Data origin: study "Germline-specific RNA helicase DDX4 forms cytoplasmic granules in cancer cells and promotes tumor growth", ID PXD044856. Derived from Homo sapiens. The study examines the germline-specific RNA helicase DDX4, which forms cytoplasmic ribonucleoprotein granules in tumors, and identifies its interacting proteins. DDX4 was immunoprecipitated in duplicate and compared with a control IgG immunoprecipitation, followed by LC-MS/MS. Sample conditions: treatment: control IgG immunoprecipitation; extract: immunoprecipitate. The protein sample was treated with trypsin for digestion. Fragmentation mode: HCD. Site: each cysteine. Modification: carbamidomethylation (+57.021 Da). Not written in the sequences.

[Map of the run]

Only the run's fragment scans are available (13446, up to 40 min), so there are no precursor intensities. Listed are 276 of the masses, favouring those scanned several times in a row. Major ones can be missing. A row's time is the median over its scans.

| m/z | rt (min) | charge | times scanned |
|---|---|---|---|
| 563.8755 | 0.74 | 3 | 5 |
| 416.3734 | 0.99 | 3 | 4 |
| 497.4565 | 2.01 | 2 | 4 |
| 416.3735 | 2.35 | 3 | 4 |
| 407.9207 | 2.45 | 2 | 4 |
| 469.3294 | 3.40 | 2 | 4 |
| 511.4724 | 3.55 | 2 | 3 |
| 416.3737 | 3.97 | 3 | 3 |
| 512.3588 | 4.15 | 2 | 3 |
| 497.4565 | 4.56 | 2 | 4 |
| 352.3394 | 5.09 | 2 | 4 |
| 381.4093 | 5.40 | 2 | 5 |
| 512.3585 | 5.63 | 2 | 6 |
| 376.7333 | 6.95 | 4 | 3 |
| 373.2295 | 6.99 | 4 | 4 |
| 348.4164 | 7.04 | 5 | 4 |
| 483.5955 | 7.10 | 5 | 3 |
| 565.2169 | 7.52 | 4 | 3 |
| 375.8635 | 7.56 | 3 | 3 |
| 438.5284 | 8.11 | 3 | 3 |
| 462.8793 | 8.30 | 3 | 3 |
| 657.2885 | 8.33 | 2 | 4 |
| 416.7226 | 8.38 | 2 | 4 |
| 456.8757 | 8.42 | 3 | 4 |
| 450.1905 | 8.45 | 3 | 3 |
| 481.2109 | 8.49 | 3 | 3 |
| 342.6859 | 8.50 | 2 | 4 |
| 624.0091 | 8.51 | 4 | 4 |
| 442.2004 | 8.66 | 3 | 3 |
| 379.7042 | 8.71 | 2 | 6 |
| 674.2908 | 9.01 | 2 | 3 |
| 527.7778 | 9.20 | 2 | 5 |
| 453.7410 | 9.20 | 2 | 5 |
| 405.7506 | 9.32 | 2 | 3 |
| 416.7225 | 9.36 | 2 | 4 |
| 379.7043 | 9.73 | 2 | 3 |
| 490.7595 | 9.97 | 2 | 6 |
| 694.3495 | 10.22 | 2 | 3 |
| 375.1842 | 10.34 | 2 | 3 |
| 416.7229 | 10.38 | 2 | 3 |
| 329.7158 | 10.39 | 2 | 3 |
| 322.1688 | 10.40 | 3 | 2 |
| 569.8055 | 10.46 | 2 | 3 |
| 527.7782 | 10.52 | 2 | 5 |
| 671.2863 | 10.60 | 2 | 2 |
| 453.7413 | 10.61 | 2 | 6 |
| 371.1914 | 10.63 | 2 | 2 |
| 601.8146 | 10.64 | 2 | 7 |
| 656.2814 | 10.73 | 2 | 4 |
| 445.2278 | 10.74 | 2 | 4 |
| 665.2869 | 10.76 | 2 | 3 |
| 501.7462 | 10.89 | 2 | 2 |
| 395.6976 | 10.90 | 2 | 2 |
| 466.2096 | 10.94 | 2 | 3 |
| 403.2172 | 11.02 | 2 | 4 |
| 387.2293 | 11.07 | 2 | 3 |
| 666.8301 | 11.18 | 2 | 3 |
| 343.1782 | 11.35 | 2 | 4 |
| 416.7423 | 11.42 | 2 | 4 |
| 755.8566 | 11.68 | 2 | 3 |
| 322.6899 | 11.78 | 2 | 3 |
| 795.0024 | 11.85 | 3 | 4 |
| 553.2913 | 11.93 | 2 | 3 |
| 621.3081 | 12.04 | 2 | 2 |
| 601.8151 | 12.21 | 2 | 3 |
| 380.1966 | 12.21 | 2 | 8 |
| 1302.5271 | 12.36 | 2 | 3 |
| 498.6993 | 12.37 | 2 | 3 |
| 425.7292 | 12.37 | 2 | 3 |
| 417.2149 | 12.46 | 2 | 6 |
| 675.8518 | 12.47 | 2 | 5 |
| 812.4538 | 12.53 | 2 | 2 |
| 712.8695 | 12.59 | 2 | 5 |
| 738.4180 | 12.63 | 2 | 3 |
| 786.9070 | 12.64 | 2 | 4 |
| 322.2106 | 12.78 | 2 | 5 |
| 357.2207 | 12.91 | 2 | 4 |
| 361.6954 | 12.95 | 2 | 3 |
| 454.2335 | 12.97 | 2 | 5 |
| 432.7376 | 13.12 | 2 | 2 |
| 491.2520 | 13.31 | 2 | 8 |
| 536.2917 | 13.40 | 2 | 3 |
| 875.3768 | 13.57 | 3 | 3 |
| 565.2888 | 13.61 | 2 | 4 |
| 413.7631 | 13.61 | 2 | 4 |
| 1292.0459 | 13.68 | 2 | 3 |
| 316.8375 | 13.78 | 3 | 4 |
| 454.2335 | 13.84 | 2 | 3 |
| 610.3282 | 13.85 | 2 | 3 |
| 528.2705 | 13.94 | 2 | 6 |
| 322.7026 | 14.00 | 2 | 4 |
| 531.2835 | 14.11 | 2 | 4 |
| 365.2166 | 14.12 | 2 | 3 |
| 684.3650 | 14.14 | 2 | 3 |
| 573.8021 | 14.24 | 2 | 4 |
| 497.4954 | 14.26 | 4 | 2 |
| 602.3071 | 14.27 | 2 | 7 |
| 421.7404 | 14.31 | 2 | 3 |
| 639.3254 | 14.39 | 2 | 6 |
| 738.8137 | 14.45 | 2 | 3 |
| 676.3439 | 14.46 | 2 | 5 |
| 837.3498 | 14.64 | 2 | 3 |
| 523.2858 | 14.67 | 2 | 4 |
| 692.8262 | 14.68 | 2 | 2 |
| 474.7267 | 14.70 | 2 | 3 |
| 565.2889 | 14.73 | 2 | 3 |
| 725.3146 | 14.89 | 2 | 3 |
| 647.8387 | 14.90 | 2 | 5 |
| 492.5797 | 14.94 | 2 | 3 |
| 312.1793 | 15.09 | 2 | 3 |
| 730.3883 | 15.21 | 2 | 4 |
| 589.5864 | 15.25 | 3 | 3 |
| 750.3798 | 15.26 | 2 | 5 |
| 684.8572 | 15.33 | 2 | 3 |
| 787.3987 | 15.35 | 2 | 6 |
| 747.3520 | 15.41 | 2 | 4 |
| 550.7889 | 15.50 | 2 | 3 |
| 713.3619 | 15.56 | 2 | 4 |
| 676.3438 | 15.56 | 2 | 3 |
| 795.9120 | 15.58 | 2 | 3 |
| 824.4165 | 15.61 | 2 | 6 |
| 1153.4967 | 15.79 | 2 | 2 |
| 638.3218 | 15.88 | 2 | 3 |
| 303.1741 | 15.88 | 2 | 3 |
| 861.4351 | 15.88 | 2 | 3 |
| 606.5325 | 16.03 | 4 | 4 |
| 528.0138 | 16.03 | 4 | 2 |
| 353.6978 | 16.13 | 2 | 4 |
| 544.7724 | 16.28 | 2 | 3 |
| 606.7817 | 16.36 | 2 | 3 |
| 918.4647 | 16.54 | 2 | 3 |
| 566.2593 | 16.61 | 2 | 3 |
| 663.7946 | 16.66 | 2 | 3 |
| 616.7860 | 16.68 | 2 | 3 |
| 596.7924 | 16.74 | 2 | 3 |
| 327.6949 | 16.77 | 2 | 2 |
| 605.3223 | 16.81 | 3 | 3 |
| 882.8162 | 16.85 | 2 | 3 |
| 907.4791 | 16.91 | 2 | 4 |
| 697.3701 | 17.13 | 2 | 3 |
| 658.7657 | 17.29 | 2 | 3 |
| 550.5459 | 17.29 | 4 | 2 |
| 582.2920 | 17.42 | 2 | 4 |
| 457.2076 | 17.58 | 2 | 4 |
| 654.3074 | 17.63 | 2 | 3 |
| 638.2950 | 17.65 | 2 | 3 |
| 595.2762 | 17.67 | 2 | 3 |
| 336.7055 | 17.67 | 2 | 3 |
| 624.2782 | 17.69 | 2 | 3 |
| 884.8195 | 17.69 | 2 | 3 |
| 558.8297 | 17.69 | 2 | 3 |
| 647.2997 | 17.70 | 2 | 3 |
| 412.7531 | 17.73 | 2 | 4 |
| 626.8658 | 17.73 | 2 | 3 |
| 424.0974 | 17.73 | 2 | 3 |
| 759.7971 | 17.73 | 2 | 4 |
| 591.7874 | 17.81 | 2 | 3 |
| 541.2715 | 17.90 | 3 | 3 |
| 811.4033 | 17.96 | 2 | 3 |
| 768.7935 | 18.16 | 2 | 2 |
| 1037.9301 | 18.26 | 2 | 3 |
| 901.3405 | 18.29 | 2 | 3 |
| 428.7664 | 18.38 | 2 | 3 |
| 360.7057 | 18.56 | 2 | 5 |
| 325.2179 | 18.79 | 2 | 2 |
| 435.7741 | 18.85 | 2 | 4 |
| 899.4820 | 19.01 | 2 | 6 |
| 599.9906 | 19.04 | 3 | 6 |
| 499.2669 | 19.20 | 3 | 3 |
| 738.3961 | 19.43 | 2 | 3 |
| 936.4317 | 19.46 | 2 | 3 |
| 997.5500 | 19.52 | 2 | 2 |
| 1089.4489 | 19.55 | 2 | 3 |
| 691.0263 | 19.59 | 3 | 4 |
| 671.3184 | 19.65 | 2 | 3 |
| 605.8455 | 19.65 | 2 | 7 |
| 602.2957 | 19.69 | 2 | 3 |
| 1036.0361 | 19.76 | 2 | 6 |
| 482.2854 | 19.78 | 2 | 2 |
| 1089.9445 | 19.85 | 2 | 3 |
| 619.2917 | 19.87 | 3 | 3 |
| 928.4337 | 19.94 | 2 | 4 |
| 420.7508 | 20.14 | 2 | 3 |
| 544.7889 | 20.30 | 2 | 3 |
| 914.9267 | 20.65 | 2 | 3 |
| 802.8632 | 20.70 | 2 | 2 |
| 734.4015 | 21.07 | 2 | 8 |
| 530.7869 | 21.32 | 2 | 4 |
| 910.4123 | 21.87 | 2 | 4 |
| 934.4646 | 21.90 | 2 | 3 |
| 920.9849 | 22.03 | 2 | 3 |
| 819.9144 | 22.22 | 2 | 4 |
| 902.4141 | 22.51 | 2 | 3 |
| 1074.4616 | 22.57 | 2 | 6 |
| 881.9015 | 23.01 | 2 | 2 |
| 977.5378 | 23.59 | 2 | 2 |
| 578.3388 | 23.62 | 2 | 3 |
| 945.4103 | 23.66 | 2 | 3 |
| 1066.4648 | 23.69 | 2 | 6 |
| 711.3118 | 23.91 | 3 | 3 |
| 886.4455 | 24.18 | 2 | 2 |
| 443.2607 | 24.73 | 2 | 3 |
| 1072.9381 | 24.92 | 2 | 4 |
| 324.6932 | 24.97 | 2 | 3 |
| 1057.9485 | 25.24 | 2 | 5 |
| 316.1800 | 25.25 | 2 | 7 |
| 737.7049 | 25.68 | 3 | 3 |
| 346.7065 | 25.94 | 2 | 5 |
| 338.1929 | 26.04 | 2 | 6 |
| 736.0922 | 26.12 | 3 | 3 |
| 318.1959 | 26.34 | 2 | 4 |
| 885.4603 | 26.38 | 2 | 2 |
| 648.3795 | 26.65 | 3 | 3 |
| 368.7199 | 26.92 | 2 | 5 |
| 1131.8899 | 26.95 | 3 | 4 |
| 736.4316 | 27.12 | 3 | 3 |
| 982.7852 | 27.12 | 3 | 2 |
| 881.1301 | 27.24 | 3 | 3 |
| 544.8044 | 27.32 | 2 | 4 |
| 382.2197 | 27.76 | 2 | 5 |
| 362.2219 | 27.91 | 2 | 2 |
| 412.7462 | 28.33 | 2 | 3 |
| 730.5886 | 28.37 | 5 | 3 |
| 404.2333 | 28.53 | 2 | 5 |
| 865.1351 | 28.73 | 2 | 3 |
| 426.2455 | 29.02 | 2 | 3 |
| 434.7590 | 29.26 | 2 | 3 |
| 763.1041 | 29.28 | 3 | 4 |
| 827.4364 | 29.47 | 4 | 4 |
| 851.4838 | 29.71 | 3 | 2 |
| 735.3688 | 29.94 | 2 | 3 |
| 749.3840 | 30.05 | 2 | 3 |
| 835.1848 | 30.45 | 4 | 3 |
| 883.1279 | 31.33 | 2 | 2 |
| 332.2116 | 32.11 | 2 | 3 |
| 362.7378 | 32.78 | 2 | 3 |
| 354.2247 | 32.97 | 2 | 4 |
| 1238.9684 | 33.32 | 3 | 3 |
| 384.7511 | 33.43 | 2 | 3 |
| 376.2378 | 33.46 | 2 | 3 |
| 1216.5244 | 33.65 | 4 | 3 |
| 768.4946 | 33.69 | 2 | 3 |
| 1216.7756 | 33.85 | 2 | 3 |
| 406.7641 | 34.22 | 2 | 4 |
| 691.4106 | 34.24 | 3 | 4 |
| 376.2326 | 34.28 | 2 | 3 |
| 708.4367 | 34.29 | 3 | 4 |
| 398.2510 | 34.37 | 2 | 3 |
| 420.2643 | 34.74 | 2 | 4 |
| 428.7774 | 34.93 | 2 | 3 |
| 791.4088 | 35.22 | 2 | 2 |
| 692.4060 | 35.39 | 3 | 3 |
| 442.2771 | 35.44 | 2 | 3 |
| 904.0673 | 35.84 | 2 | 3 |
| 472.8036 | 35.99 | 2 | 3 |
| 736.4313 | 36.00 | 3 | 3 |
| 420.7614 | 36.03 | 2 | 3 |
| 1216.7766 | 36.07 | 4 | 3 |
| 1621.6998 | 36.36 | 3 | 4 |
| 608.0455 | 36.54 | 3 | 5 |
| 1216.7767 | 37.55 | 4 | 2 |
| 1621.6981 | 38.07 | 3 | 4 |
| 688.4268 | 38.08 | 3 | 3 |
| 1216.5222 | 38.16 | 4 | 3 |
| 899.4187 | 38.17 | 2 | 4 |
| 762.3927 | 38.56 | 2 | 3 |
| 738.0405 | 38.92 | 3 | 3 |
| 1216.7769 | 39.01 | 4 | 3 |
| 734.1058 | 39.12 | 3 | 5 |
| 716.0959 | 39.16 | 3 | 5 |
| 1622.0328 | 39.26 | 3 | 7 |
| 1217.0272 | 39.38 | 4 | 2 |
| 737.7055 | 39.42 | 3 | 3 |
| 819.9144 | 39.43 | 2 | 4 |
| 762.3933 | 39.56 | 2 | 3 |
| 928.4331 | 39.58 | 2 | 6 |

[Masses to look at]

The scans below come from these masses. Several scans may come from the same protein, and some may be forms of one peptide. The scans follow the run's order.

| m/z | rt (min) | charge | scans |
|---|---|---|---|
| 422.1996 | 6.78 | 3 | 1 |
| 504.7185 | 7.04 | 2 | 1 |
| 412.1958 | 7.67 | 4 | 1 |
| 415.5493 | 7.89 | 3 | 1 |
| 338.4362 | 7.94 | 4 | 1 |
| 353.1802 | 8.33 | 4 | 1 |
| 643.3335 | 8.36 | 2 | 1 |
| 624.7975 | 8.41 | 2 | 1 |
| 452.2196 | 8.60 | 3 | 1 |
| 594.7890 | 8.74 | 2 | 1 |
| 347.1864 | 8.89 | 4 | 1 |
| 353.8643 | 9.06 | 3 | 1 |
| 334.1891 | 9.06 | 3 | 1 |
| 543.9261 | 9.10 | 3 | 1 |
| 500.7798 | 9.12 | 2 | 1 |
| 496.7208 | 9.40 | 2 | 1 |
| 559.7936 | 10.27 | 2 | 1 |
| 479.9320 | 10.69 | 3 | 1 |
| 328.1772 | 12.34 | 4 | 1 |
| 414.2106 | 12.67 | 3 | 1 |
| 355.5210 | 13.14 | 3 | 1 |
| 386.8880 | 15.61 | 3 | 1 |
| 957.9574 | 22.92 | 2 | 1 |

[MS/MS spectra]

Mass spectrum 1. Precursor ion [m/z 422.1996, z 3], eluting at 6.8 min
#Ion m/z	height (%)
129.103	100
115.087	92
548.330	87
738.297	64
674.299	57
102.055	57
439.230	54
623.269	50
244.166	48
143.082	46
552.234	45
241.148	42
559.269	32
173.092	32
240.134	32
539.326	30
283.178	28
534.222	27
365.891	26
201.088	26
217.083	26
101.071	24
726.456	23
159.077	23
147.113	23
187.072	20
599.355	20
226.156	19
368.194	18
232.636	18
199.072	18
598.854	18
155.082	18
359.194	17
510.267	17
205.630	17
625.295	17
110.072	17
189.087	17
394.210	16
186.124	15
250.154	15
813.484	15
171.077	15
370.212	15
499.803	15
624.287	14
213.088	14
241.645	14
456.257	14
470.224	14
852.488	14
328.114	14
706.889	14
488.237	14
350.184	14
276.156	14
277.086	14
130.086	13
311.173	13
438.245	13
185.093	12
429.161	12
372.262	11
Hits: {"QKQAADAEM[Oxidation]EK": "firm, 99%"}
From: Plectin (PLEC, Q15149)
Peak identities: 147.11 [y_1] | 276.16 [y_2] | 552.23 [y_4] | 623.27 [y_5] | 738.30 [y_6] | 456.26 [b_4] | 129.10 [y_1-H2O] | 130.09 [y_1-NH3] | 359.19 [y_3-CH4SO] | 488.24 [y_4-CH4SO] | 534.22 [y_4-H2O] | 559.27 [y_5-CH4SO] | 674.30 [y_6-CH4SO] | 240.13 [b_2-NH3] | 368.19 [b_3-NH3] | 438.25 [b_4-H2O] | 439.23 [b_4-NH3] | 510.27 [b_5-NH3] | 625.30 [b_6-NH3] | 101.07 [a_1] | 102.06 [imm(E)]

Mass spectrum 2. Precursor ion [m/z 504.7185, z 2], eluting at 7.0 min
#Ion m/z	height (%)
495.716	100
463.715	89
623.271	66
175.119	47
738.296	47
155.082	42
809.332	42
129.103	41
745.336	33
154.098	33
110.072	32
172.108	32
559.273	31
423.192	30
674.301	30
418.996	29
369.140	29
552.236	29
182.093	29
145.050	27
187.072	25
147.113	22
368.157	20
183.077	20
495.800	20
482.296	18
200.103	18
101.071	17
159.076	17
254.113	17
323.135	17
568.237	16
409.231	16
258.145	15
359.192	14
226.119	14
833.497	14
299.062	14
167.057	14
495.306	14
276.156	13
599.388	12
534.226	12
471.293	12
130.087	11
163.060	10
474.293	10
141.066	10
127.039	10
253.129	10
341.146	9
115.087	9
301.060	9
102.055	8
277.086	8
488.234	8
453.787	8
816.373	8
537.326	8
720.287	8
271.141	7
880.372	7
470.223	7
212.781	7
Relative to scan 1, this peptide measures about 256.15 Da lighter. The peaks in common include that scan's y_1, y_2, y_4, y_5 and y_6. Moved by the same mass: scan 1's b_4 to 200.10 (b_2 here).
Hits: {"QAADAEM[Oxidation]EK": "firm, 99%"}
From: Plectin (PLEC, Q15149)
Peak identities: 147.11 [y_1] | 276.16 [y_2] | 423.19 [y_3] | 552.24 [y_4] | 623.27 [y_5] | 738.30 [y_6] | 809.33 [y_7] | 880.37 [y_8] | 200.10 [b_2] | 271.14 [b_3] | 129.10 [y_1-H2O] | 130.09 [y_1-NH3] | 258.15 [y_2-H2O] | 359.19 [y_3-CH4SO] | 488.23 [y_4-CH4SO] | 534.23 [y_4-H2O] | 559.27 [y_5-CH4SO] | 674.30 [y_6-CH4SO] | 720.29 [y_6-H2O] | 745.34 [y_7-CH4SO] | 816.37 [y_8-CH4SO] | 182.09 [b_2-H2O] | 183.08 [b_2-NH3] | 253.13 [b_3-H2O] | 254.11 [b_3-NH3] | 368.16 [b_4-H2O] | 369.14 [b_4-NH3] | 568.24 [b_6-H2O] | 101.07 [a_1] | 172.11 [a_2] | 495.72 [parent-H2O^2+] | 159.08 [int(AD-CO)] | 187.07 [int(AD)] | 277.09 [int(EM[Oxidation])] | 102.06 [imm(E)]

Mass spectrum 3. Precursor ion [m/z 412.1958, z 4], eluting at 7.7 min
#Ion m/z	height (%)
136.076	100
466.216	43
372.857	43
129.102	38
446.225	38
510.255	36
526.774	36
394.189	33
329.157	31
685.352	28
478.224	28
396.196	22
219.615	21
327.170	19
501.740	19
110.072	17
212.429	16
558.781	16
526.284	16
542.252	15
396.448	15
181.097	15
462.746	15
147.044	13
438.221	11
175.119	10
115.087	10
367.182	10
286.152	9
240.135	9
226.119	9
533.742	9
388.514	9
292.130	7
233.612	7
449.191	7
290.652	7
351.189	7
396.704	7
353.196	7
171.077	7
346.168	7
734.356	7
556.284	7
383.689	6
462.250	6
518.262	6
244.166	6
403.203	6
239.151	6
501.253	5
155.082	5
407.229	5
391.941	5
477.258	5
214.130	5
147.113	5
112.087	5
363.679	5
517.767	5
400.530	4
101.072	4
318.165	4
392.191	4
Hits: {"DGRHPQGEQM[Oxidation]YRR": "good, 90%"}
From: Plectin (PLEC, Q15149)
Peak identities: 175.12 [y_1] | 478.22 [y_7^2+] | 542.25 [y_8^2+] | 394.19 [y_9^3+] | 329.16 [b_3] | 466.22 [b_4] | 233.61 [b_4^2+] | 346.17 [b_6^2+] | 477.26 [y_3-NH3] | 446.23 [y_7-CH4SO^2+] | 510.26 [y_8-CH4SO^2+] | 533.74 [y_8-NH3^2+] | 449.19 [b_4-NH3] | 438.22 [a_4] | 396.20 [parent-CH4SO^4+] | 351.19 [int(GRH)] | 101.07 [imm(Q)] | 110.07 [imm(H)] | 112.09 [imm(R-NH3)] | 136.08 [imm(Y)] | 396.45 [parent-CH4SO^4+ 13C]

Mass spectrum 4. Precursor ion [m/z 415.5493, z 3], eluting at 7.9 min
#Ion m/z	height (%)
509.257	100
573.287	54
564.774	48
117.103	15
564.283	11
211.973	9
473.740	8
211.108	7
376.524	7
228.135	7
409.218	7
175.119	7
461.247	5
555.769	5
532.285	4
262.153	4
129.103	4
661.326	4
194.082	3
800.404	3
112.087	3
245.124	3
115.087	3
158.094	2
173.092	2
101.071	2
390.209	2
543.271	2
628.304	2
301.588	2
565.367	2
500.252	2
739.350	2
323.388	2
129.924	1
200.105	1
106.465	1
Hits: {"VQAEREAAQSR": "firm, 99%"}
From: Plectin (PLEC, Q15149)
Peak identities: 175.12 [y_1] | 262.15 [y_2] | 390.21 [y_3] | 461.25 [y_4] | 532.29 [y_5] | 661.33 [y_6] | 409.22 [y_7^2+] | 473.74 [y_8^2+] | 509.26 [y_9^2+] | 573.29 [y_10^2+] | 228.14 [b_2] | 158.09 [y_1-NH3] | 245.12 [y_2-NH3] | 800.40 [y_7-NH3] | 500.25 [y_9-H2O^2+] | 564.28 [y_10-H2O^2+] | 564.77 [y_10-NH3^2+] | 211.11 [b_2-NH3] | 200.11 [int(QA)] | 101.07 [imm(Q)] | 112.09 [imm(R-NH3)]

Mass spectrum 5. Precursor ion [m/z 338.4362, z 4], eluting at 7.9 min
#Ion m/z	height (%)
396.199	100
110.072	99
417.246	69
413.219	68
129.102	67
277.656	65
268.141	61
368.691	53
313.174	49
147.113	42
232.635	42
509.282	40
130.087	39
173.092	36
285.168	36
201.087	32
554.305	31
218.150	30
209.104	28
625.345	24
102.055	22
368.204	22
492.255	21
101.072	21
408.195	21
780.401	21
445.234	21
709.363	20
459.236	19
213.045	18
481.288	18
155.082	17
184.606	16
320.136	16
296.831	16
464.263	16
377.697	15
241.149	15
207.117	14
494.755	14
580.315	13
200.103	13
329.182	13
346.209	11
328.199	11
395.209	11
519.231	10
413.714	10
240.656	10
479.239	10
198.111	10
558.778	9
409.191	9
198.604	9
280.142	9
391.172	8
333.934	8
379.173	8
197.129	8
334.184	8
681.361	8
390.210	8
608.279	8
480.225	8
Hits: {"QRQLAEAHAQAK": "firm, 99%"}
From: Plectin (PLEC, Q15149)
Peak identities: 147.11 [y_1] | 218.15 [y_2] | 346.21 [y_3] | 417.25 [y_4] | 554.31 [y_5] | 277.66 [y_5^2+] | 625.35 [y_6] | 313.17 [y_6^2+] | 377.70 [y_7^2+] | 285.17 [b_2] | 207.12 [b_3^2+] | 129.10 [y_1-H2O] | 130.09 [y_1-NH3] | 328.20 [y_3-H2O] | 329.18 [y_3-NH3] | 368.69 [y_7-H2O^2+] | 268.14 [b_2-NH3] | 396.20 [b_3-NH3] | 198.11 [b_3-H2O^2+] | 198.60 [b_3-NH3^2+] | 509.28 [b_4-NH3] | 580.32 [b_5-NH3] | 709.36 [b_6-NH3] | 780.40 [b_7-NH3] | 390.21 [b_7-H2O^2+] | 459.24 [b_8-NH3^2+] | 494.76 [b_9-NH3^2+] | 558.78 [b_10-NH3^2+] | 101.07 [a_1] | 333.93 [parent-H2O^4+] | 334.18 [parent-NH3^4+] | 173.09 [int(AE-CO)] | 200.10 [int(AQ)] | 201.09 [int(AE)] | 209.10 [int(AH)] | 280.14 [int(AHA)] | 102.06 [imm(E)] | 110.07 [imm(H)]

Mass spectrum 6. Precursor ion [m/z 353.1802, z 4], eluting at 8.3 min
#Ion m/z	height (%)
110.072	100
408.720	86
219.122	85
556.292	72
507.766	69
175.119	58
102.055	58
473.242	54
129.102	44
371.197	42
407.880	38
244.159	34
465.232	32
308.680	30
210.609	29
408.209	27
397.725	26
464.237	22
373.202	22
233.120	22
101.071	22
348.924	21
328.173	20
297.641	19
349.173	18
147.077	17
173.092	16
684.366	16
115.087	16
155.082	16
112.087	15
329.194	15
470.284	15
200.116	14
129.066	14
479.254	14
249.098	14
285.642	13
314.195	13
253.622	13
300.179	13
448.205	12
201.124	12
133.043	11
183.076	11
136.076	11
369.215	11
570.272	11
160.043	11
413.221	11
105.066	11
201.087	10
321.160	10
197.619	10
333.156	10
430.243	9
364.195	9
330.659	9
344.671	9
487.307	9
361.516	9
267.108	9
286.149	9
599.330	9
Hits: {"[Carbamyl]-RQHEAEEGVRR": "fair, 70%"}
From: Plectin (PLEC, Q15149), if the peptide is right
Peak identities: 175.12 [y_1] | 487.31 [y_4] | 244.16 [y_4^2+] | 308.68 [y_5^2+] | 373.20 [y_6^2+] | 408.72 [y_7^2+] | 473.24 [y_8^2+] | 361.52 [y_9^3+] | 200.12 [b_1] | 328.17 [b_2] | 465.23 [b_3] | 233.12 [b_3^2+] | 297.64 [b_4^2+] | 333.16 [b_5^2+] | 314.20 [y_2-NH3] | 470.28 [y_4-NH3] | 599.33 [y_5-NH3] | 364.20 [y_6-H2O^2+] | 464.24 [y_8-H2O^2+] | 448.21 [b_3-NH3] | 300.18 [a_2] | 348.92 [parent-NH3^4+] | 173.09 [int(EA-CO)] | 183.08 [int(EA-H2O)] | 201.09 [int(EA)] | 249.10 [int(HE-H2O)] | 267.11 [int(HE)] | 101.07 [imm(Q)] | 102.06 [imm(E)] | 110.07 [imm(H)] | 112.09 [imm(R-NH3)] | 349.17 [parent-NH3^4+ 13C]

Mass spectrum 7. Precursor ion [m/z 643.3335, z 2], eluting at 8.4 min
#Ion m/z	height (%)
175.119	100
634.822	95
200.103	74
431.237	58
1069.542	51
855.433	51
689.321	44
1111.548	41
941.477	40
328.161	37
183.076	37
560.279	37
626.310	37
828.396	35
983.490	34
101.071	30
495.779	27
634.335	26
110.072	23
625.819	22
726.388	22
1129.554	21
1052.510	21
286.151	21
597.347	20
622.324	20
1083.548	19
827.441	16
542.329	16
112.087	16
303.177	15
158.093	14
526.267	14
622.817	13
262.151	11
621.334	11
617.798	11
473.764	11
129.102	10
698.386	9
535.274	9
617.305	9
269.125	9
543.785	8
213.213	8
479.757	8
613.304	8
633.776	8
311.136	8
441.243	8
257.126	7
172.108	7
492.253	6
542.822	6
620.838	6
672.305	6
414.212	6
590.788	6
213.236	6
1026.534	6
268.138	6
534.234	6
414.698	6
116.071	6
Hits: {"AQQLREEQQR": "firm, 99%"}
From: Plectin (PLEC, Q15149)
Peak identities: 175.12 [y_1] | 303.18 [y_2] | 431.24 [y_3] | 560.28 [y_4] | 689.32 [y_5] | 479.76 [y_7^2+] | 543.79 [y_8^2+] | 200.10 [b_2] | 328.16 [b_3] | 441.24 [b_4] | 597.35 [b_5] | 726.39 [b_6] | 855.43 [b_7] | 983.49 [b_8] | 492.25 [b_8^2+] | 1111.55 [b_9] | 158.09 [y_1-NH3] | 286.15 [y_2-NH3] | 414.21 [y_3-NH3] | 828.40 [y_6-NH3] | 414.70 [y_6-NH3^2+] | 941.48 [y_7-NH3] | 1069.54 [y_8-NH3] | 535.27 [y_8-NH3^2+] | 183.08 [b_2-NH3] | 311.14 [b_3-NH3] | 172.11 [a_2] | 827.44 [a_7] | 1083.55 [a_9] | 634.82 [parent-NH3^2+] | 257.13 [int(QQ)] | 101.07 [imm(Q)] | 112.09 [imm(R-NH3)]

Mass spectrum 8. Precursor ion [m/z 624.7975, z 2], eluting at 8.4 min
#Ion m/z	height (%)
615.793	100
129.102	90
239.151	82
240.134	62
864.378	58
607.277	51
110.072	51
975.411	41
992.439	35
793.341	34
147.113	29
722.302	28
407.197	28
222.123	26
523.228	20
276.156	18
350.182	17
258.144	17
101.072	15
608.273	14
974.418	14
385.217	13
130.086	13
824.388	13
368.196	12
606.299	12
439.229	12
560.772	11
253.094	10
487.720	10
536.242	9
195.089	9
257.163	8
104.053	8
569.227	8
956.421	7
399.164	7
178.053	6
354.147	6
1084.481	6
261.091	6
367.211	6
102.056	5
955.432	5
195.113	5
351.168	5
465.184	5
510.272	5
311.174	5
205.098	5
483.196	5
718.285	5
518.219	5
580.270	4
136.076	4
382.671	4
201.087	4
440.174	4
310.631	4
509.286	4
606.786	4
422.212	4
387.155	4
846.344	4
Relative to scan 1, the neutral mass is about 16.00 Da lighter. The peaks in common include scan 1's y_1 and y_2. Moved by the same mass: that scan's y_4 to 536.24, y_5 to 607.28, y_6 to 722.30.
Hits: {"QKQAADAEMEK": "firm, 99%"}
From: Plectin (PLEC, Q15149)
Peak identities: 147.11 [y_1] | 276.16 [y_2] | 407.20 [y_3] | 536.24 [y_4] | 607.28 [y_5] | 722.30 [y_6] | 793.34 [y_7] | 864.38 [y_8] | 992.44 [y_9] | 560.77 [y_10^2+] | 257.16 [b_2] | 385.22 [b_3] | 129.10 [y_1-H2O] | 130.09 [y_1-NH3] | 258.14 [y_2-H2O] | 974.42 [y_9-H2O] | 975.41 [y_9-NH3] | 487.72 [y_9-H2O^2+] | 239.15 [b_2-H2O] | 240.13 [b_2-NH3] | 367.21 [b_3-H2O] | 368.20 [b_3-NH3] | 439.23 [b_4-NH3] | 509.29 [b_5-H2O] | 510.27 [b_5-NH3] | 824.39 [b_8-H2O] | 955.43 [b_9-H2O] | 956.42 [b_9-NH3] | 1084.48 [b_10-H2O] | 101.07 [a_1] | 615.79 [parent-H2O^2+] | 201.09 [int(AE)] | 261.09 [int(EM)] | 387.16 [int(ADAE)] | 102.06 [imm(E)] | 104.05 [imm(M)]

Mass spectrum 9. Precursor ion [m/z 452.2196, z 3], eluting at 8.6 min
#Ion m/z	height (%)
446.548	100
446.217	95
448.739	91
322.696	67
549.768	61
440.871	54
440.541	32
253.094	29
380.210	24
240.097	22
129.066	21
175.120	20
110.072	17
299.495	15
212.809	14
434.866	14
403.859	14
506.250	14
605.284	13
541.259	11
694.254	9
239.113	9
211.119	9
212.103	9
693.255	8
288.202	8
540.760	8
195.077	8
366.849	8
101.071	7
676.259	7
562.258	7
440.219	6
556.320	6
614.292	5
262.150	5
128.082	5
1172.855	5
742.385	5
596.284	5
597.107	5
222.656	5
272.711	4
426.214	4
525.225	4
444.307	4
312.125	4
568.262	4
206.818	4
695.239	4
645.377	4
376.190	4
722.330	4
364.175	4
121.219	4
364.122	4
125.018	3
Hits: {"QQSDHDAERLR": "firm, 99%"}
From: Plectin (PLEC, Q15149)
Peak identities: 175.12 [y_1] | 288.20 [y_2] | 444.31 [y_3] | 222.66 [y_3^2+] | 322.70 [y_5^2+] | 380.21 [y_6^2+] | 448.74 [y_7^2+] | 506.25 [y_8^2+] | 549.77 [y_9^2+] | 366.85 [y_9^3+] | 556.32 [y_4-NH3] | 742.39 [y_6-NH3] | 540.76 [y_9-H2O^2+] | 541.26 [y_9-NH3^2+] | 605.28 [y_10-NH3^2+] | 239.11 [b_2-H2O] | 240.10 [b_2-NH3] | 693.26 [b_6-H2O] | 525.23 [b_9-H2O^2+] | 101.07 [a_1] | 446.22 [parent-H2O^3+] | 446.55 [parent-NH3^3+] | 253.09 [int(DH)] | 110.07 [imm(H)]

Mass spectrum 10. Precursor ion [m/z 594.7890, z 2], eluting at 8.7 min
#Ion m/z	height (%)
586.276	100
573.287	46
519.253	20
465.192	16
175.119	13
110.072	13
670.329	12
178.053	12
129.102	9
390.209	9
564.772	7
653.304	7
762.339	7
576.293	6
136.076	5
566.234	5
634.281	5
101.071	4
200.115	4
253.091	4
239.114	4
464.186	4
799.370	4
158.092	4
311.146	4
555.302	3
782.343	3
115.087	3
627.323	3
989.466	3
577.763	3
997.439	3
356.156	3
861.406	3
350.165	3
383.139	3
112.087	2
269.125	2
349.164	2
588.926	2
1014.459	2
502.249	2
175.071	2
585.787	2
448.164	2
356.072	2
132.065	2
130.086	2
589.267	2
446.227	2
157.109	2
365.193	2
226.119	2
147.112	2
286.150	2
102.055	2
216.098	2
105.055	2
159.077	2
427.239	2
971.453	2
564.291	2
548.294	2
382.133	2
Hits: {"[Carbamyl]-RQVQDESQR": "good, 85%"}
From: Plectin (PLEC, Q15149)
Peak identities: 175.12 [y_1] | 390.21 [y_3] | 519.25 [y_4] | 634.28 [y_5] | 762.34 [y_6] | 861.41 [y_7] | 989.47 [y_8] | 200.12 [b_1] | 427.24 [b_3] | 555.30 [b_4] | 670.33 [b_5] | 799.37 [b_6] | 1014.46 [b_8] | 157.11 [y_1-H2O] | 158.09 [y_1-NH3] | 286.15 [y_2-NH3] | 971.45 [y_8-H2O] | 311.15 [b_2-NH3] | 653.30 [b_5-NH3] | 782.34 [b_6-NH3] | 997.44 [b_8-NH3] | 585.79 [parent-H2O^2+] | 586.28 [parent-NH3^2+] | 216.10 [int(SQ)] | 101.07 [imm(Q)] | 102.06 [imm(E)] | 112.09 [imm(R-NH3)]

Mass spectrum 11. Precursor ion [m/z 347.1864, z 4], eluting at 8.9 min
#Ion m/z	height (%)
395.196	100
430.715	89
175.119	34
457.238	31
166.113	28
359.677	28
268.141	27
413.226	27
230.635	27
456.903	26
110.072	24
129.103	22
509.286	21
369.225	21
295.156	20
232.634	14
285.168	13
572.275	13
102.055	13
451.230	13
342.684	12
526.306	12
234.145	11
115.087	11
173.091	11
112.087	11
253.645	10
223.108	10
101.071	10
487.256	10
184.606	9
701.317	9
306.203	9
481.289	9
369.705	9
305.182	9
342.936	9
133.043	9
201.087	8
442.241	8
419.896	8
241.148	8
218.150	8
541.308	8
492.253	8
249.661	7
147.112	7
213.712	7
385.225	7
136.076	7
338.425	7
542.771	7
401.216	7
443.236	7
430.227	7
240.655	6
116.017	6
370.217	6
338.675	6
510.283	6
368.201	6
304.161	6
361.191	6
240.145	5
Hits: {"QRQLAAEEERR": "firm, 99%"}
From: Plectin (PLEC, Q15149)
Peak identities: 175.12 [y_1] | 166.11 [y_2^2+] | 230.64 [y_3^2+] | 295.16 [y_4^2+] | 359.68 [y_5^2+] | 395.20 [y_6^2+] | 430.72 [y_7^2+] | 487.26 [y_8^2+] | 419.90 [y_10^3+] | 285.17 [b_2] | 413.23 [b_3] | 526.31 [b_4] | 443.24 [y_3-NH3] | 572.28 [y_4-NH3] | 701.32 [y_5-NH3] | 542.77 [y_9-NH3^2+] | 268.14 [b_2-NH3] | 509.29 [b_4-NH3] | 101.07 [a_1] | 385.23 [a_3] | 342.68 [parent-H2O^4+] | 173.09 [int(AE-CO)] | 201.09 [int(AE)] | 102.06 [imm(E)] | 112.09 [imm(R-NH3)] | 342.94 [parent-H2O^4+ 13C]

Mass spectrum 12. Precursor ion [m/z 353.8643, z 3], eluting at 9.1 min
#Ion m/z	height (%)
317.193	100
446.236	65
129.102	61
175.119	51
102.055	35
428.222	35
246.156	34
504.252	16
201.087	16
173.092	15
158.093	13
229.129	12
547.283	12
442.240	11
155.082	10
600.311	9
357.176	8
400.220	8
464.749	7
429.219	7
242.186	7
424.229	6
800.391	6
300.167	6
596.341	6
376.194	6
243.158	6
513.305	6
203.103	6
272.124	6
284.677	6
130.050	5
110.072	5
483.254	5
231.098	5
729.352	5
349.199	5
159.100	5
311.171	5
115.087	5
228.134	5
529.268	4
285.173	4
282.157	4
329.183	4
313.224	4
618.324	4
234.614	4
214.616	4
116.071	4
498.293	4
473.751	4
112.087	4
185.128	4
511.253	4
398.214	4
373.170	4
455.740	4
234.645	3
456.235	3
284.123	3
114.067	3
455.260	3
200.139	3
Hits: {"LKAEATEAAR": "firm, 99%"}
From: Plectin (PLEC, Q15149)
Peak identities: 175.12 [y_1] | 246.16 [y_2] | 317.19 [y_3] | 159.10 [y_3^2+] | 446.24 [y_4] | 547.28 [y_5] | 618.32 [y_6] | 473.75 [y_9^2+] | 242.19 [b_2] | 313.22 [b_3] | 513.31 [b_5] | 158.09 [y_1-NH3] | 229.13 [y_2-NH3] | 300.17 [y_3-NH3] | 428.22 [y_4-H2O] | 214.62 [y_4-H2O^2+] | 529.27 [y_5-H2O] | 600.31 [y_6-H2O] | 729.35 [y_7-H2O] | 800.39 [y_8-H2O] | 464.75 [y_9-H2O^2+] | 596.34 [b_6-H2O] | 155.08 [int(AT-H2O)] | 173.09 [int(AT)] | 200.14 [int(KA)] | 201.09 [int(AE)] | 203.10 [int(TE-CO)] | 231.10 [int(TE)] | 272.12 [int(AEA)] | 311.17 [int(KAE-H2O)] | 329.18 [int(KAE)] | 373.17 [int(AEAT)] | 400.22 [int(KAEA)] | 102.06 [imm(E)] | 112.09 [imm(R-NH3)]

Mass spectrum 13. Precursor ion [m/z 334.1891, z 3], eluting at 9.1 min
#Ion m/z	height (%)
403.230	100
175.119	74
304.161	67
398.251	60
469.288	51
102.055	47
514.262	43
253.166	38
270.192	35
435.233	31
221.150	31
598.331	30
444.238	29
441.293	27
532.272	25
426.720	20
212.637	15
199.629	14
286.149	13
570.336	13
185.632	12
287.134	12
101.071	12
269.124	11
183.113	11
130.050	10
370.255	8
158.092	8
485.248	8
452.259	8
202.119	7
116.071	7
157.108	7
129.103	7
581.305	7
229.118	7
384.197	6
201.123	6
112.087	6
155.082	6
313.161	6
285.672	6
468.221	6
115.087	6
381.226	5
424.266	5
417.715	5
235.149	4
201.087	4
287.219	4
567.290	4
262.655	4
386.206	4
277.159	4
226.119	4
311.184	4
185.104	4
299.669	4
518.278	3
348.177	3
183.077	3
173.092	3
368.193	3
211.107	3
Hits: {"LRQAEVER": "firm, 99%"}
From: Plectin (PLEC, Q15149)
Peak identities: 175.12 [y_1] | 304.16 [y_2] | 403.23 [y_3] | 202.12 [y_3^2+] | 532.27 [y_4] | 444.24 [y_7^2+] | 270.19 [b_2] | 398.25 [b_3] | 199.63 [b_3^2+] | 469.29 [b_4] | 235.15 [b_4^2+] | 598.33 [b_5] | 299.67 [b_5^2+] | 157.11 [y_1-H2O] | 158.09 [y_1-NH3] | 286.15 [y_2-H2O] | 287.13 [y_2-NH3] | 386.21 [y_3-NH3] | 514.26 [y_4-H2O] | 435.23 [y_7-H2O^2+] | 253.17 [b_2-NH3] | 381.23 [b_3-NH3] | 452.26 [b_4-NH3] | 581.31 [b_5-NH3] | 370.26 [a_3] | 441.29 [a_4] | 570.34 [a_5] | 173.09 [int(AE-CO)] | 183.08 [int(AE-H2O)] | 201.09 [int(AE)] | 201.12 [int(EV-CO)] | 211.11 [int(EV-H2O)] | 229.12 [int(EV)] | 485.25 [int(RQAE)] | 101.07 [imm(Q)] | 102.06 [imm(E)] | 112.09 [imm(R-NH3)]

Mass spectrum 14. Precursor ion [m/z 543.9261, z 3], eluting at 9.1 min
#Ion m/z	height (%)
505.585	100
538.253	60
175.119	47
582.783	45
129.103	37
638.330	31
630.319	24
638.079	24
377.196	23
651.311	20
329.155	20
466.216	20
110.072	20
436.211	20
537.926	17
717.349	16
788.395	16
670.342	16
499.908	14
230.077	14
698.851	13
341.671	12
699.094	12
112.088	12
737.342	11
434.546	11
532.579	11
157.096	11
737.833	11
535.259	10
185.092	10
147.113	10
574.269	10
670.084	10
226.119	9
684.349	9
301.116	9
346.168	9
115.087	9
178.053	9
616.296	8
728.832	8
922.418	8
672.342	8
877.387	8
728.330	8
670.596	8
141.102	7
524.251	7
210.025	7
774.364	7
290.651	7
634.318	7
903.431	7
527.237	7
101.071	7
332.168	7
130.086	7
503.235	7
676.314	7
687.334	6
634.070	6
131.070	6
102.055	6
Relative to scan 3, this peptide measures about 16.00 Da lighter. Recurring here: that scan's b_3, b_4, b_6^2+ and y_1.
Hits: {"DGRHPQGEQMYRR": "firm, 99%"}
From: Plectin (PLEC, Q15149)
Peak identities: 175.12 [y_1] | 377.20 [y_5^2+] | 582.78 [y_9^2+] | 651.31 [y_10^2+] | 434.55 [y_10^3+] | 505.59 [y_12^3+] | 329.16 [b_3] | 466.22 [b_4] | 346.17 [b_6^2+] | 877.39 [b_8] | 503.24 [b_9^2+] | 728.33 [b_12^2+] | 922.42 [y_7-NH3] | 574.27 [y_9-NH3^2+] | 537.93 [parent-H2O^3+] | 538.25 [parent-NH3^3+] | 101.07 [imm(Q)] | 102.06 [imm(E)] | 110.07 [imm(H)] | 112.09 [imm(R-NH3)] | 728.83 [b_12^2+ 13C]

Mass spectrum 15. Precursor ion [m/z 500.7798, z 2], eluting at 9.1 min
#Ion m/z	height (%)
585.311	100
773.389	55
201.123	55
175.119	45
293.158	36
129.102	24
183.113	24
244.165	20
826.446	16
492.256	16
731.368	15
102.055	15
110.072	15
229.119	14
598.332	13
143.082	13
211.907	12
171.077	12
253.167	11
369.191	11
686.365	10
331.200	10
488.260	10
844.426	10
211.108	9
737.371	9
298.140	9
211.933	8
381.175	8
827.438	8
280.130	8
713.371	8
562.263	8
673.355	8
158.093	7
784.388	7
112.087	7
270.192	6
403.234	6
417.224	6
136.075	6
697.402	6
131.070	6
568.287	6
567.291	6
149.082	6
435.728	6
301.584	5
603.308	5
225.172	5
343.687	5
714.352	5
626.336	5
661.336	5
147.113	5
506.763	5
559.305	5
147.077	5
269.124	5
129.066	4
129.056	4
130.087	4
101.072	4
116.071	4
Same neutral mass as scan 13, at another charge and at about the same time. The peaks in common include scan 13's b_2, b_5, y_1 and y_3.
Hits: {"LRQAEVER": "good, 95%"}
From: Plectin (PLEC, Q15149)
Peak identities: 175.12 [y_1] | 403.23 [y_3] | 603.31 [y_5] | 731.37 [y_6] | 270.19 [b_2] | 598.33 [b_5] | 697.40 [b_6] | 826.45 [b_7] | 158.09 [y_1-NH3] | 293.16 [y_5-H2O^2+] | 713.37 [y_6-H2O] | 714.35 [y_6-NH3] | 435.73 [y_7-NH3^2+] | 253.17 [b_2-NH3] | 101.07 [imm(Q)] | 102.06 [imm(E)] | 112.09 [imm(R-NH3)]

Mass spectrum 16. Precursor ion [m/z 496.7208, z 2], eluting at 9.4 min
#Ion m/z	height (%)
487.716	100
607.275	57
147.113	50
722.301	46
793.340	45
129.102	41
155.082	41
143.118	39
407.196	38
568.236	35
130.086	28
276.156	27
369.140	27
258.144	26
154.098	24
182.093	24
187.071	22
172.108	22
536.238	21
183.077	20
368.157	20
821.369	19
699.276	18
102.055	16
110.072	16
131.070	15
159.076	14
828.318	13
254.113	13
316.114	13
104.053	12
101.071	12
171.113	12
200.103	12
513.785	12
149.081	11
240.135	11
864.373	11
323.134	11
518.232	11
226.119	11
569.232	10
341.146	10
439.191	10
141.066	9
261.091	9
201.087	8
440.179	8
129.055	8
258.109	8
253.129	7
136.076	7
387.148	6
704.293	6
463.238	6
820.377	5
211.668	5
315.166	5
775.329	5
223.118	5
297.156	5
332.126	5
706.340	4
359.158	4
Against scan 2, the neutral mass is about 16.00 Da lighter. Recurring here: scan 2's b_2, y_1 and y_2. Shifted by that mass: scan 2's y_3 to 407.20, y_4 to 536.24, y_5 to 607.28, y_6 to 722.30, y_7 to 793.34.
Hits: {"QAADAEMEK": "firm, 99%"}
From: Plectin (PLEC, Q15149)
Peak identities: 147.11 [y_1] | 276.16 [y_2] | 407.20 [y_3] | 536.24 [y_4] | 607.28 [y_5] | 722.30 [y_6] | 793.34 [y_7] | 864.37 [y_8] | 200.10 [b_2] | 129.10 [y_1-H2O] | 130.09 [y_1-NH3] | 258.14 [y_2-H2O] | 518.23 [y_4-H2O] | 704.29 [y_6-H2O] | 775.33 [y_7-H2O] | 182.09 [b_2-H2O] | 183.08 [b_2-NH3] | 253.13 [b_3-H2O] | 254.11 [b_3-NH3] | 368.16 [b_4-H2O] | 369.14 [b_4-NH3] | 439.19 [b_5-H2O] | 440.18 [b_5-NH3] | 568.24 [b_6-H2O] | 699.28 [b_7-H2O] | 828.32 [b_8-H2O] | 101.07 [a_1] | 172.11 [a_2] | 487.72 [parent-H2O^2+] | 159.08 [int(AD-CO)] | 187.07 [int(AD)] | 201.09 [int(AE)] | 258.11 [int(AAD)] | 261.09 [int(EM)] | 316.11 [int(DAE)] | 332.13 [int(AEM)] | 387.15 [int(ADAE)] | 102.06 [imm(E)] | 104.05 [imm(M)]

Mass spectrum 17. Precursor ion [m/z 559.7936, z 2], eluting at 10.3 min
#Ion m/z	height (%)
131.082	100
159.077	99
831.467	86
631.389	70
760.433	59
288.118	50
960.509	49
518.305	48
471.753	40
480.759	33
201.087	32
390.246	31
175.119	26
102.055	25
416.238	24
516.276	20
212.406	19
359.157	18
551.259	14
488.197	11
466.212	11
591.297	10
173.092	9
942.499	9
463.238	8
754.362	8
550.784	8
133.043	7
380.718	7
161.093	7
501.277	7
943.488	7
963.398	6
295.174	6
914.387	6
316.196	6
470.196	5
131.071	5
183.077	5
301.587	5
Hits: {"SAEAELQSKR": "firm, 99%"}
From: Plectin (PLEC, Q15149)
Peak identities: 175.12 [y_1] | 390.25 [y_3] | 518.31 [y_4] | 631.39 [y_5] | 316.20 [y_5^2+] | 760.43 [y_6] | 380.72 [y_6^2+] | 831.47 [y_7] | 416.24 [y_7^2+] | 960.51 [y_8] | 480.76 [y_8^2+] | 516.28 [y_9^2+] | 159.08 [b_2] | 288.12 [b_3] | 359.16 [b_4] | 488.20 [b_5] | 501.28 [y_4-NH3] | 942.50 [y_8-H2O] | 943.49 [y_8-NH3] | 471.75 [y_8-H2O^2+] | 131.08 [a_2] | 550.78 [parent-H2O^2+] | 173.09 [int(AE-CO)] | 183.08 [int(AE-H2O)] | 201.09 [int(AE)] | 102.06 [imm(E)]

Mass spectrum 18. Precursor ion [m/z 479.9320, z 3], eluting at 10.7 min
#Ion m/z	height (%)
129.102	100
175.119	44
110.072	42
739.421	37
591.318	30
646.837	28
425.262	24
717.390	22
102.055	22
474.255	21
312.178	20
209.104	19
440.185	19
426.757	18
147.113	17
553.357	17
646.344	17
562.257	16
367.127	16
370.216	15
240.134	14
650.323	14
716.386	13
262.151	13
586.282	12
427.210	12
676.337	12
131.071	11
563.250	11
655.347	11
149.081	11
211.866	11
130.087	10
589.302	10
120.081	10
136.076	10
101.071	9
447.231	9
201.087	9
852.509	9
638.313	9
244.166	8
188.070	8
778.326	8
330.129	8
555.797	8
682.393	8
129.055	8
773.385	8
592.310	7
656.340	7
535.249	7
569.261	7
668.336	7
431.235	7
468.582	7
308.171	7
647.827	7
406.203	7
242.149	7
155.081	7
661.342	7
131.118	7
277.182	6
Hits: {"KQAEEIGEKLHR": "firm, 99%"}
From: Plectin (PLEC, Q15149)
Peak identities: 175.12 [y_1] | 312.18 [y_2] | 425.26 [y_3] | 553.36 [y_4] | 277.18 [y_4^2+] | 682.39 [y_5] | 739.42 [y_6] | 370.22 [y_6^2+] | 852.51 [y_7] | 426.76 [y_7^2+] | 555.80 [y_9^2+] | 591.32 [y_10^2+] | 655.35 [y_11^2+] | 586.28 [b_5] | 646.34 [y_11-H2O^2+] | 646.84 [y_11-NH3^2+] | 240.13 [b_2-NH3] | 120.08 [b_2-H2O^2+] | 569.26 [b_5-NH3] | 474.26 [parent-NH3^3+] | 201.09 [int(AE)] | 330.13 [int(AEE)] | 101.07 [imm(Q)] | 102.06 [imm(E)] | 110.07 [imm(H)]

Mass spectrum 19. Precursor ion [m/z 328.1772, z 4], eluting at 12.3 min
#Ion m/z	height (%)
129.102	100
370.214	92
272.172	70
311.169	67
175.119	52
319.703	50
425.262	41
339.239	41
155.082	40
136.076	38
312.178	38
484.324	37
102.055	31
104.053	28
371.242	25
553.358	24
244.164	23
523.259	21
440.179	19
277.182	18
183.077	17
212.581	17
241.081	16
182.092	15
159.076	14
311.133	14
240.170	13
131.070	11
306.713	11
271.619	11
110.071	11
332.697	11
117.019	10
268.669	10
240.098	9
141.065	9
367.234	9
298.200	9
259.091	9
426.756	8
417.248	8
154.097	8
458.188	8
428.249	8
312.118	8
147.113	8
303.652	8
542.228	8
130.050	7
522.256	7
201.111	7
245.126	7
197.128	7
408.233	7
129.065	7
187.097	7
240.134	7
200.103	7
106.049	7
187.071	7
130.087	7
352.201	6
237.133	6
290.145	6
Compared with scan 18, the neutral mass is about 128.09 Da lighter. Shared peaks include that scan's y_1, y_2, y_3, y_4, y_4^2+, y_6^2+ and y_7^2+. Moved by the same mass: scan 18's b_5 to 458.19 (b_4 here).
Hits: {"QAEEIGEKLHR": "firm, 99%"}
From: Plectin (PLEC, Q15149)
Peak identities: 175.12 [y_1] | 312.18 [y_2] | 425.26 [y_3] | 553.36 [y_4] | 277.18 [y_4^2+] | 370.21 [y_6^2+] | 426.76 [y_7^2+] | 200.10 [b_2] | 458.19 [b_4] | 408.23 [y_3-NH3] | 268.67 [y_4-NH3^2+] | 332.70 [y_5-H2O^2+] | 182.09 [b_2-H2O] | 183.08 [b_2-NH3] | 311.13 [b_3-H2O] | 312.12 [b_3-NH3] | 440.18 [b_4-H2O] | 428.25 [int(IGEK)] | 102.06 [imm(E)] | 110.07 [imm(H)]

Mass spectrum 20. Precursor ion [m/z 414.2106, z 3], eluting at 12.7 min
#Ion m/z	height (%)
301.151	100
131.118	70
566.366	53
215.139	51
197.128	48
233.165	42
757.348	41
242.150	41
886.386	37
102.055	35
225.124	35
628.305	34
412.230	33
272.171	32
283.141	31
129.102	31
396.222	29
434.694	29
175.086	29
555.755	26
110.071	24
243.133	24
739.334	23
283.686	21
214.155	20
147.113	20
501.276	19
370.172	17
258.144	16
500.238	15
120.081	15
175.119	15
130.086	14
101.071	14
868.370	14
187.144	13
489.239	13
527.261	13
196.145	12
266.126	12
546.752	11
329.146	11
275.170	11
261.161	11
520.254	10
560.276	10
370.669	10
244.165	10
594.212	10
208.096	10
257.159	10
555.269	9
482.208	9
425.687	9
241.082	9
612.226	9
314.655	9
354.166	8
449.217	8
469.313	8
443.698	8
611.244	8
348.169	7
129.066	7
Hits: {"LQLEETDHQK": "firm, 99%"}
From: Plectin (PLEC, Q15149)
Peak identities: 147.11 [y_1] | 275.17 [y_2] | 412.23 [y_3] | 527.26 [y_4] | 628.31 [y_5] | 314.66 [y_5^2+] | 757.35 [y_6] | 886.39 [y_7] | 443.70 [y_7^2+] | 500.24 [y_8^2+] | 242.15 [b_2] | 129.10 [y_1-H2O] | 130.09 [y_1-NH3] | 257.16 [y_2-H2O] | 258.14 [y_2-NH3] | 739.33 [y_6-H2O] | 370.17 [y_6-H2O^2+] | 868.37 [y_7-H2O] | 434.69 [y_7-H2O^2+] | 555.27 [y_9-H2O^2+] | 555.76 [y_9-NH3^2+] | 225.12 [b_2-NH3] | 214.16 [a_2] | 101.07 [imm(Q)] | 102.06 [imm(E)] | 110.07 [imm(H)]

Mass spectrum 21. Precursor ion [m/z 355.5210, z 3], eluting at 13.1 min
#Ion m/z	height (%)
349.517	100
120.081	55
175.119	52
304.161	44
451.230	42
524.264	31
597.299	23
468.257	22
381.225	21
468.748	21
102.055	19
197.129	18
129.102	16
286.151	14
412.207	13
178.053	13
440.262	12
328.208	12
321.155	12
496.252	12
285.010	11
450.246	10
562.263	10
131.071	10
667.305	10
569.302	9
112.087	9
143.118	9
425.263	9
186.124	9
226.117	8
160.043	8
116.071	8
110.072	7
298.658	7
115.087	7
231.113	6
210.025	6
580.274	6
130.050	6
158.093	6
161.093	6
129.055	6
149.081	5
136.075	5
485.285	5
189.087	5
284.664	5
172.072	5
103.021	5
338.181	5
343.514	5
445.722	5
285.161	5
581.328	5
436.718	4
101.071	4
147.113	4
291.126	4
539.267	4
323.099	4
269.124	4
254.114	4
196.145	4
Hits: {"QLRSEFER": "firm, 99%"}
From: Plectin (PLEC, Q15149)
Peak identities: 175.12 [y_1] | 304.16 [y_2] | 451.23 [y_3] | 226.12 [y_3^2+] | 580.27 [y_4] | 667.31 [y_5] | 412.21 [y_6^2+] | 468.75 [y_7^2+] | 485.29 [b_4] | 445.72 [b_7^2+] | 158.09 [y_1-NH3] | 286.15 [y_2-H2O] | 562.26 [y_4-H2O] | 381.23 [b_3-NH3] | 468.26 [b_4-NH3] | 597.30 [b_5-NH3] | 298.66 [b_5-H2O^2+] | 436.72 [b_7-H2O^2+] | 101.07 [a_1] | 349.52 [parent-H2O^3+] | 102.06 [imm(E)] | 112.09 [imm(R-NH3)] | 120.08 [imm(F)]

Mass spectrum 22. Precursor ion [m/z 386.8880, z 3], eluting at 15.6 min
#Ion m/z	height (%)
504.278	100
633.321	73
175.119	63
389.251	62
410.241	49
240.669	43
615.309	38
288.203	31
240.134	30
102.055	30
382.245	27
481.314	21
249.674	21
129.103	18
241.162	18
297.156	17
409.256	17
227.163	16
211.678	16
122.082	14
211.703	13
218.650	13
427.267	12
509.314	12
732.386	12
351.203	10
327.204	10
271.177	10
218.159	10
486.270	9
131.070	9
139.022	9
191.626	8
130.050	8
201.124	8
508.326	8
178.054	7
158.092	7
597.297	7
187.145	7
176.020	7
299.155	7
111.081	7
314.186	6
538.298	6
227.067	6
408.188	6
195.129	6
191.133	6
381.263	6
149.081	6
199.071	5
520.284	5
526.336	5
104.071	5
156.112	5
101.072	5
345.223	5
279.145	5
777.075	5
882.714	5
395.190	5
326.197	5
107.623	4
Hits: {"QKGLVEDTLR": "firm, 99%"}
From: Plectin (PLEC, Q15149)
Peak identities: 175.12 [y_1] | 288.20 [y_2] | 389.25 [y_3] | 195.13 [y_3^2+] | 504.28 [y_4] | 633.32 [y_5] | 732.39 [y_6] | 314.19 [b_3] | 427.27 [b_4] | 526.34 [b_5] | 158.09 [y_1-NH3] | 271.18 [y_2-NH3] | 486.27 [y_4-H2O] | 615.31 [y_5-H2O] | 240.13 [b_2-NH3] | 297.16 [b_3-NH3] | 149.08 [b_3-NH3^2+] | 409.26 [b_4-H2O] | 410.24 [b_4-NH3] | 508.33 [b_5-H2O] | 509.31 [b_5-NH3] | 101.07 [a_1] | 102.06 [imm(E)]

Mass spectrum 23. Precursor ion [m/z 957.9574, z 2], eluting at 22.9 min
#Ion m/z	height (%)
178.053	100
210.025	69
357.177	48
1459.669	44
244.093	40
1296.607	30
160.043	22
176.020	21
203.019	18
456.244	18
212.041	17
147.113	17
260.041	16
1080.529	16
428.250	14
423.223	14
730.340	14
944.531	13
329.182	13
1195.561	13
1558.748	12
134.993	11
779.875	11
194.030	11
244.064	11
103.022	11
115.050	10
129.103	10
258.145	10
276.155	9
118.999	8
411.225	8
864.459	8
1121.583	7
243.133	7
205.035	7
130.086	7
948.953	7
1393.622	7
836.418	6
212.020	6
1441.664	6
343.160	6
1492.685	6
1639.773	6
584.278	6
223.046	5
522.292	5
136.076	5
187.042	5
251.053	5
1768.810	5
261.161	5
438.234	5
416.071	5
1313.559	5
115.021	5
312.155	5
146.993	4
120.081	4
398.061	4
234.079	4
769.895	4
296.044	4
Hits: {"GGELVYTDSEARDVFEK": "firm, 99%"}
From: Plectin (PLEC, Q15149)
Peak identities: 147.11 [y_1] | 276.16 [y_2] | 423.22 [y_3] | 522.29 [y_4] | 864.46 [y_7] | 1080.53 [y_9] | 1195.56 [y_10] | 1296.61 [y_11] | 1459.67 [y_12] | 730.34 [y_12^2+] | 1558.75 [y_13] | 779.88 [y_13^2+] | 836.42 [y_14^2+] | 115.05 [b_2] | 244.09 [b_3] | 357.18 [b_4] | 456.24 [b_5] | 1393.62 [b_13] | 1492.69 [b_14] | 1639.77 [b_15] | 1768.81 [b_16] | 129.10 [y_1-H2O] | 130.09 [y_1-NH3] | 258.15 [y_2-H2O] | 1441.66 [y_12-H2O] | 438.23 [b_5-H2O] | 329.18 [a_4] | 428.25 [a_5] | 948.95 [parent-H2O^2+] | 243.13 [int(EL)] | 120.08 [imm(F)] | 136.08 [imm(Y)]

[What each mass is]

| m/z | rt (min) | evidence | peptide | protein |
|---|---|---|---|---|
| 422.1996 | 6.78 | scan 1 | QKQAADAEM[Oxidation]EK | PLEC |
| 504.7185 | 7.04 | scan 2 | QAADAEM[Oxidation]EK | PLEC |
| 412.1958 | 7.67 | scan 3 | DGRHPQGEQM[Oxidation]YRR | PLEC |
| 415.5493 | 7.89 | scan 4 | VQAEREAAQSR | PLEC |
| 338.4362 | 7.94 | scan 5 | QRQLAEAHAQAK | PLEC |
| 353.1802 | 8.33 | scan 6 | [Carbamyl]-RQHEAEEGVRR (uncertain) | PLEC, if the peptide is right |
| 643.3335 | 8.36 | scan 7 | AQQLREEQQR | PLEC |
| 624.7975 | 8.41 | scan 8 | QKQAADAEMEK | PLEC |
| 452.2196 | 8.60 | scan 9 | QQSDHDAERLR | PLEC |
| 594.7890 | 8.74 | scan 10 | [Carbamyl]-RQVQDESQR | PLEC |
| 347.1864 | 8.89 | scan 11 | QRQLAAEEERR | PLEC |
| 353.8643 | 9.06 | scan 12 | LKAEATEAAR | PLEC |
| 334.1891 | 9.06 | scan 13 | LRQAEVER | PLEC |
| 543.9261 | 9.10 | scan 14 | DGRHPQGEQMYRR | PLEC |
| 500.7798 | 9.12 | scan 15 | LRQAEVER | PLEC |
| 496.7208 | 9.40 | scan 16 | QAADAEMEK | PLEC |
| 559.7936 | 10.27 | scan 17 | SAEAELQSKR | PLEC |
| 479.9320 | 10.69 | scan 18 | KQAEEIGEKLHR | PLEC |
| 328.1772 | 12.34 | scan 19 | QAEEIGEKLHR | PLEC |
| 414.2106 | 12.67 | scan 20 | LQLEETDHQK | PLEC |
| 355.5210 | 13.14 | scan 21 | QLRSEFER | PLEC |
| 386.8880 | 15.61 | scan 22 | QKGLVEDTLR | PLEC |
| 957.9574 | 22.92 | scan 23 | GGELVYTDSEARDVFEK | PLEC |

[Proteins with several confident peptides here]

- Scans 1, 2, 3, 4, 5, 7, 8, 9, 10, 11, 12, 13, 14, 15, 16, 17, 18, 19, 20, 21, 22 and 23: 18 peptides of Plectin (PLEC, Q15149). These scans cover residues 520-527, 598-610, 1509-1520, 1638-1646, 1689-1696, 1710-1719, 2046-2055, 2109-2119, 2235-2245, 2296-2306, 2330-2339, 2349-2358, 2545-2556, 2576-2586, 2664-2673 and 3028-3044 of its 4684 residues. Scan 6 may belong here too.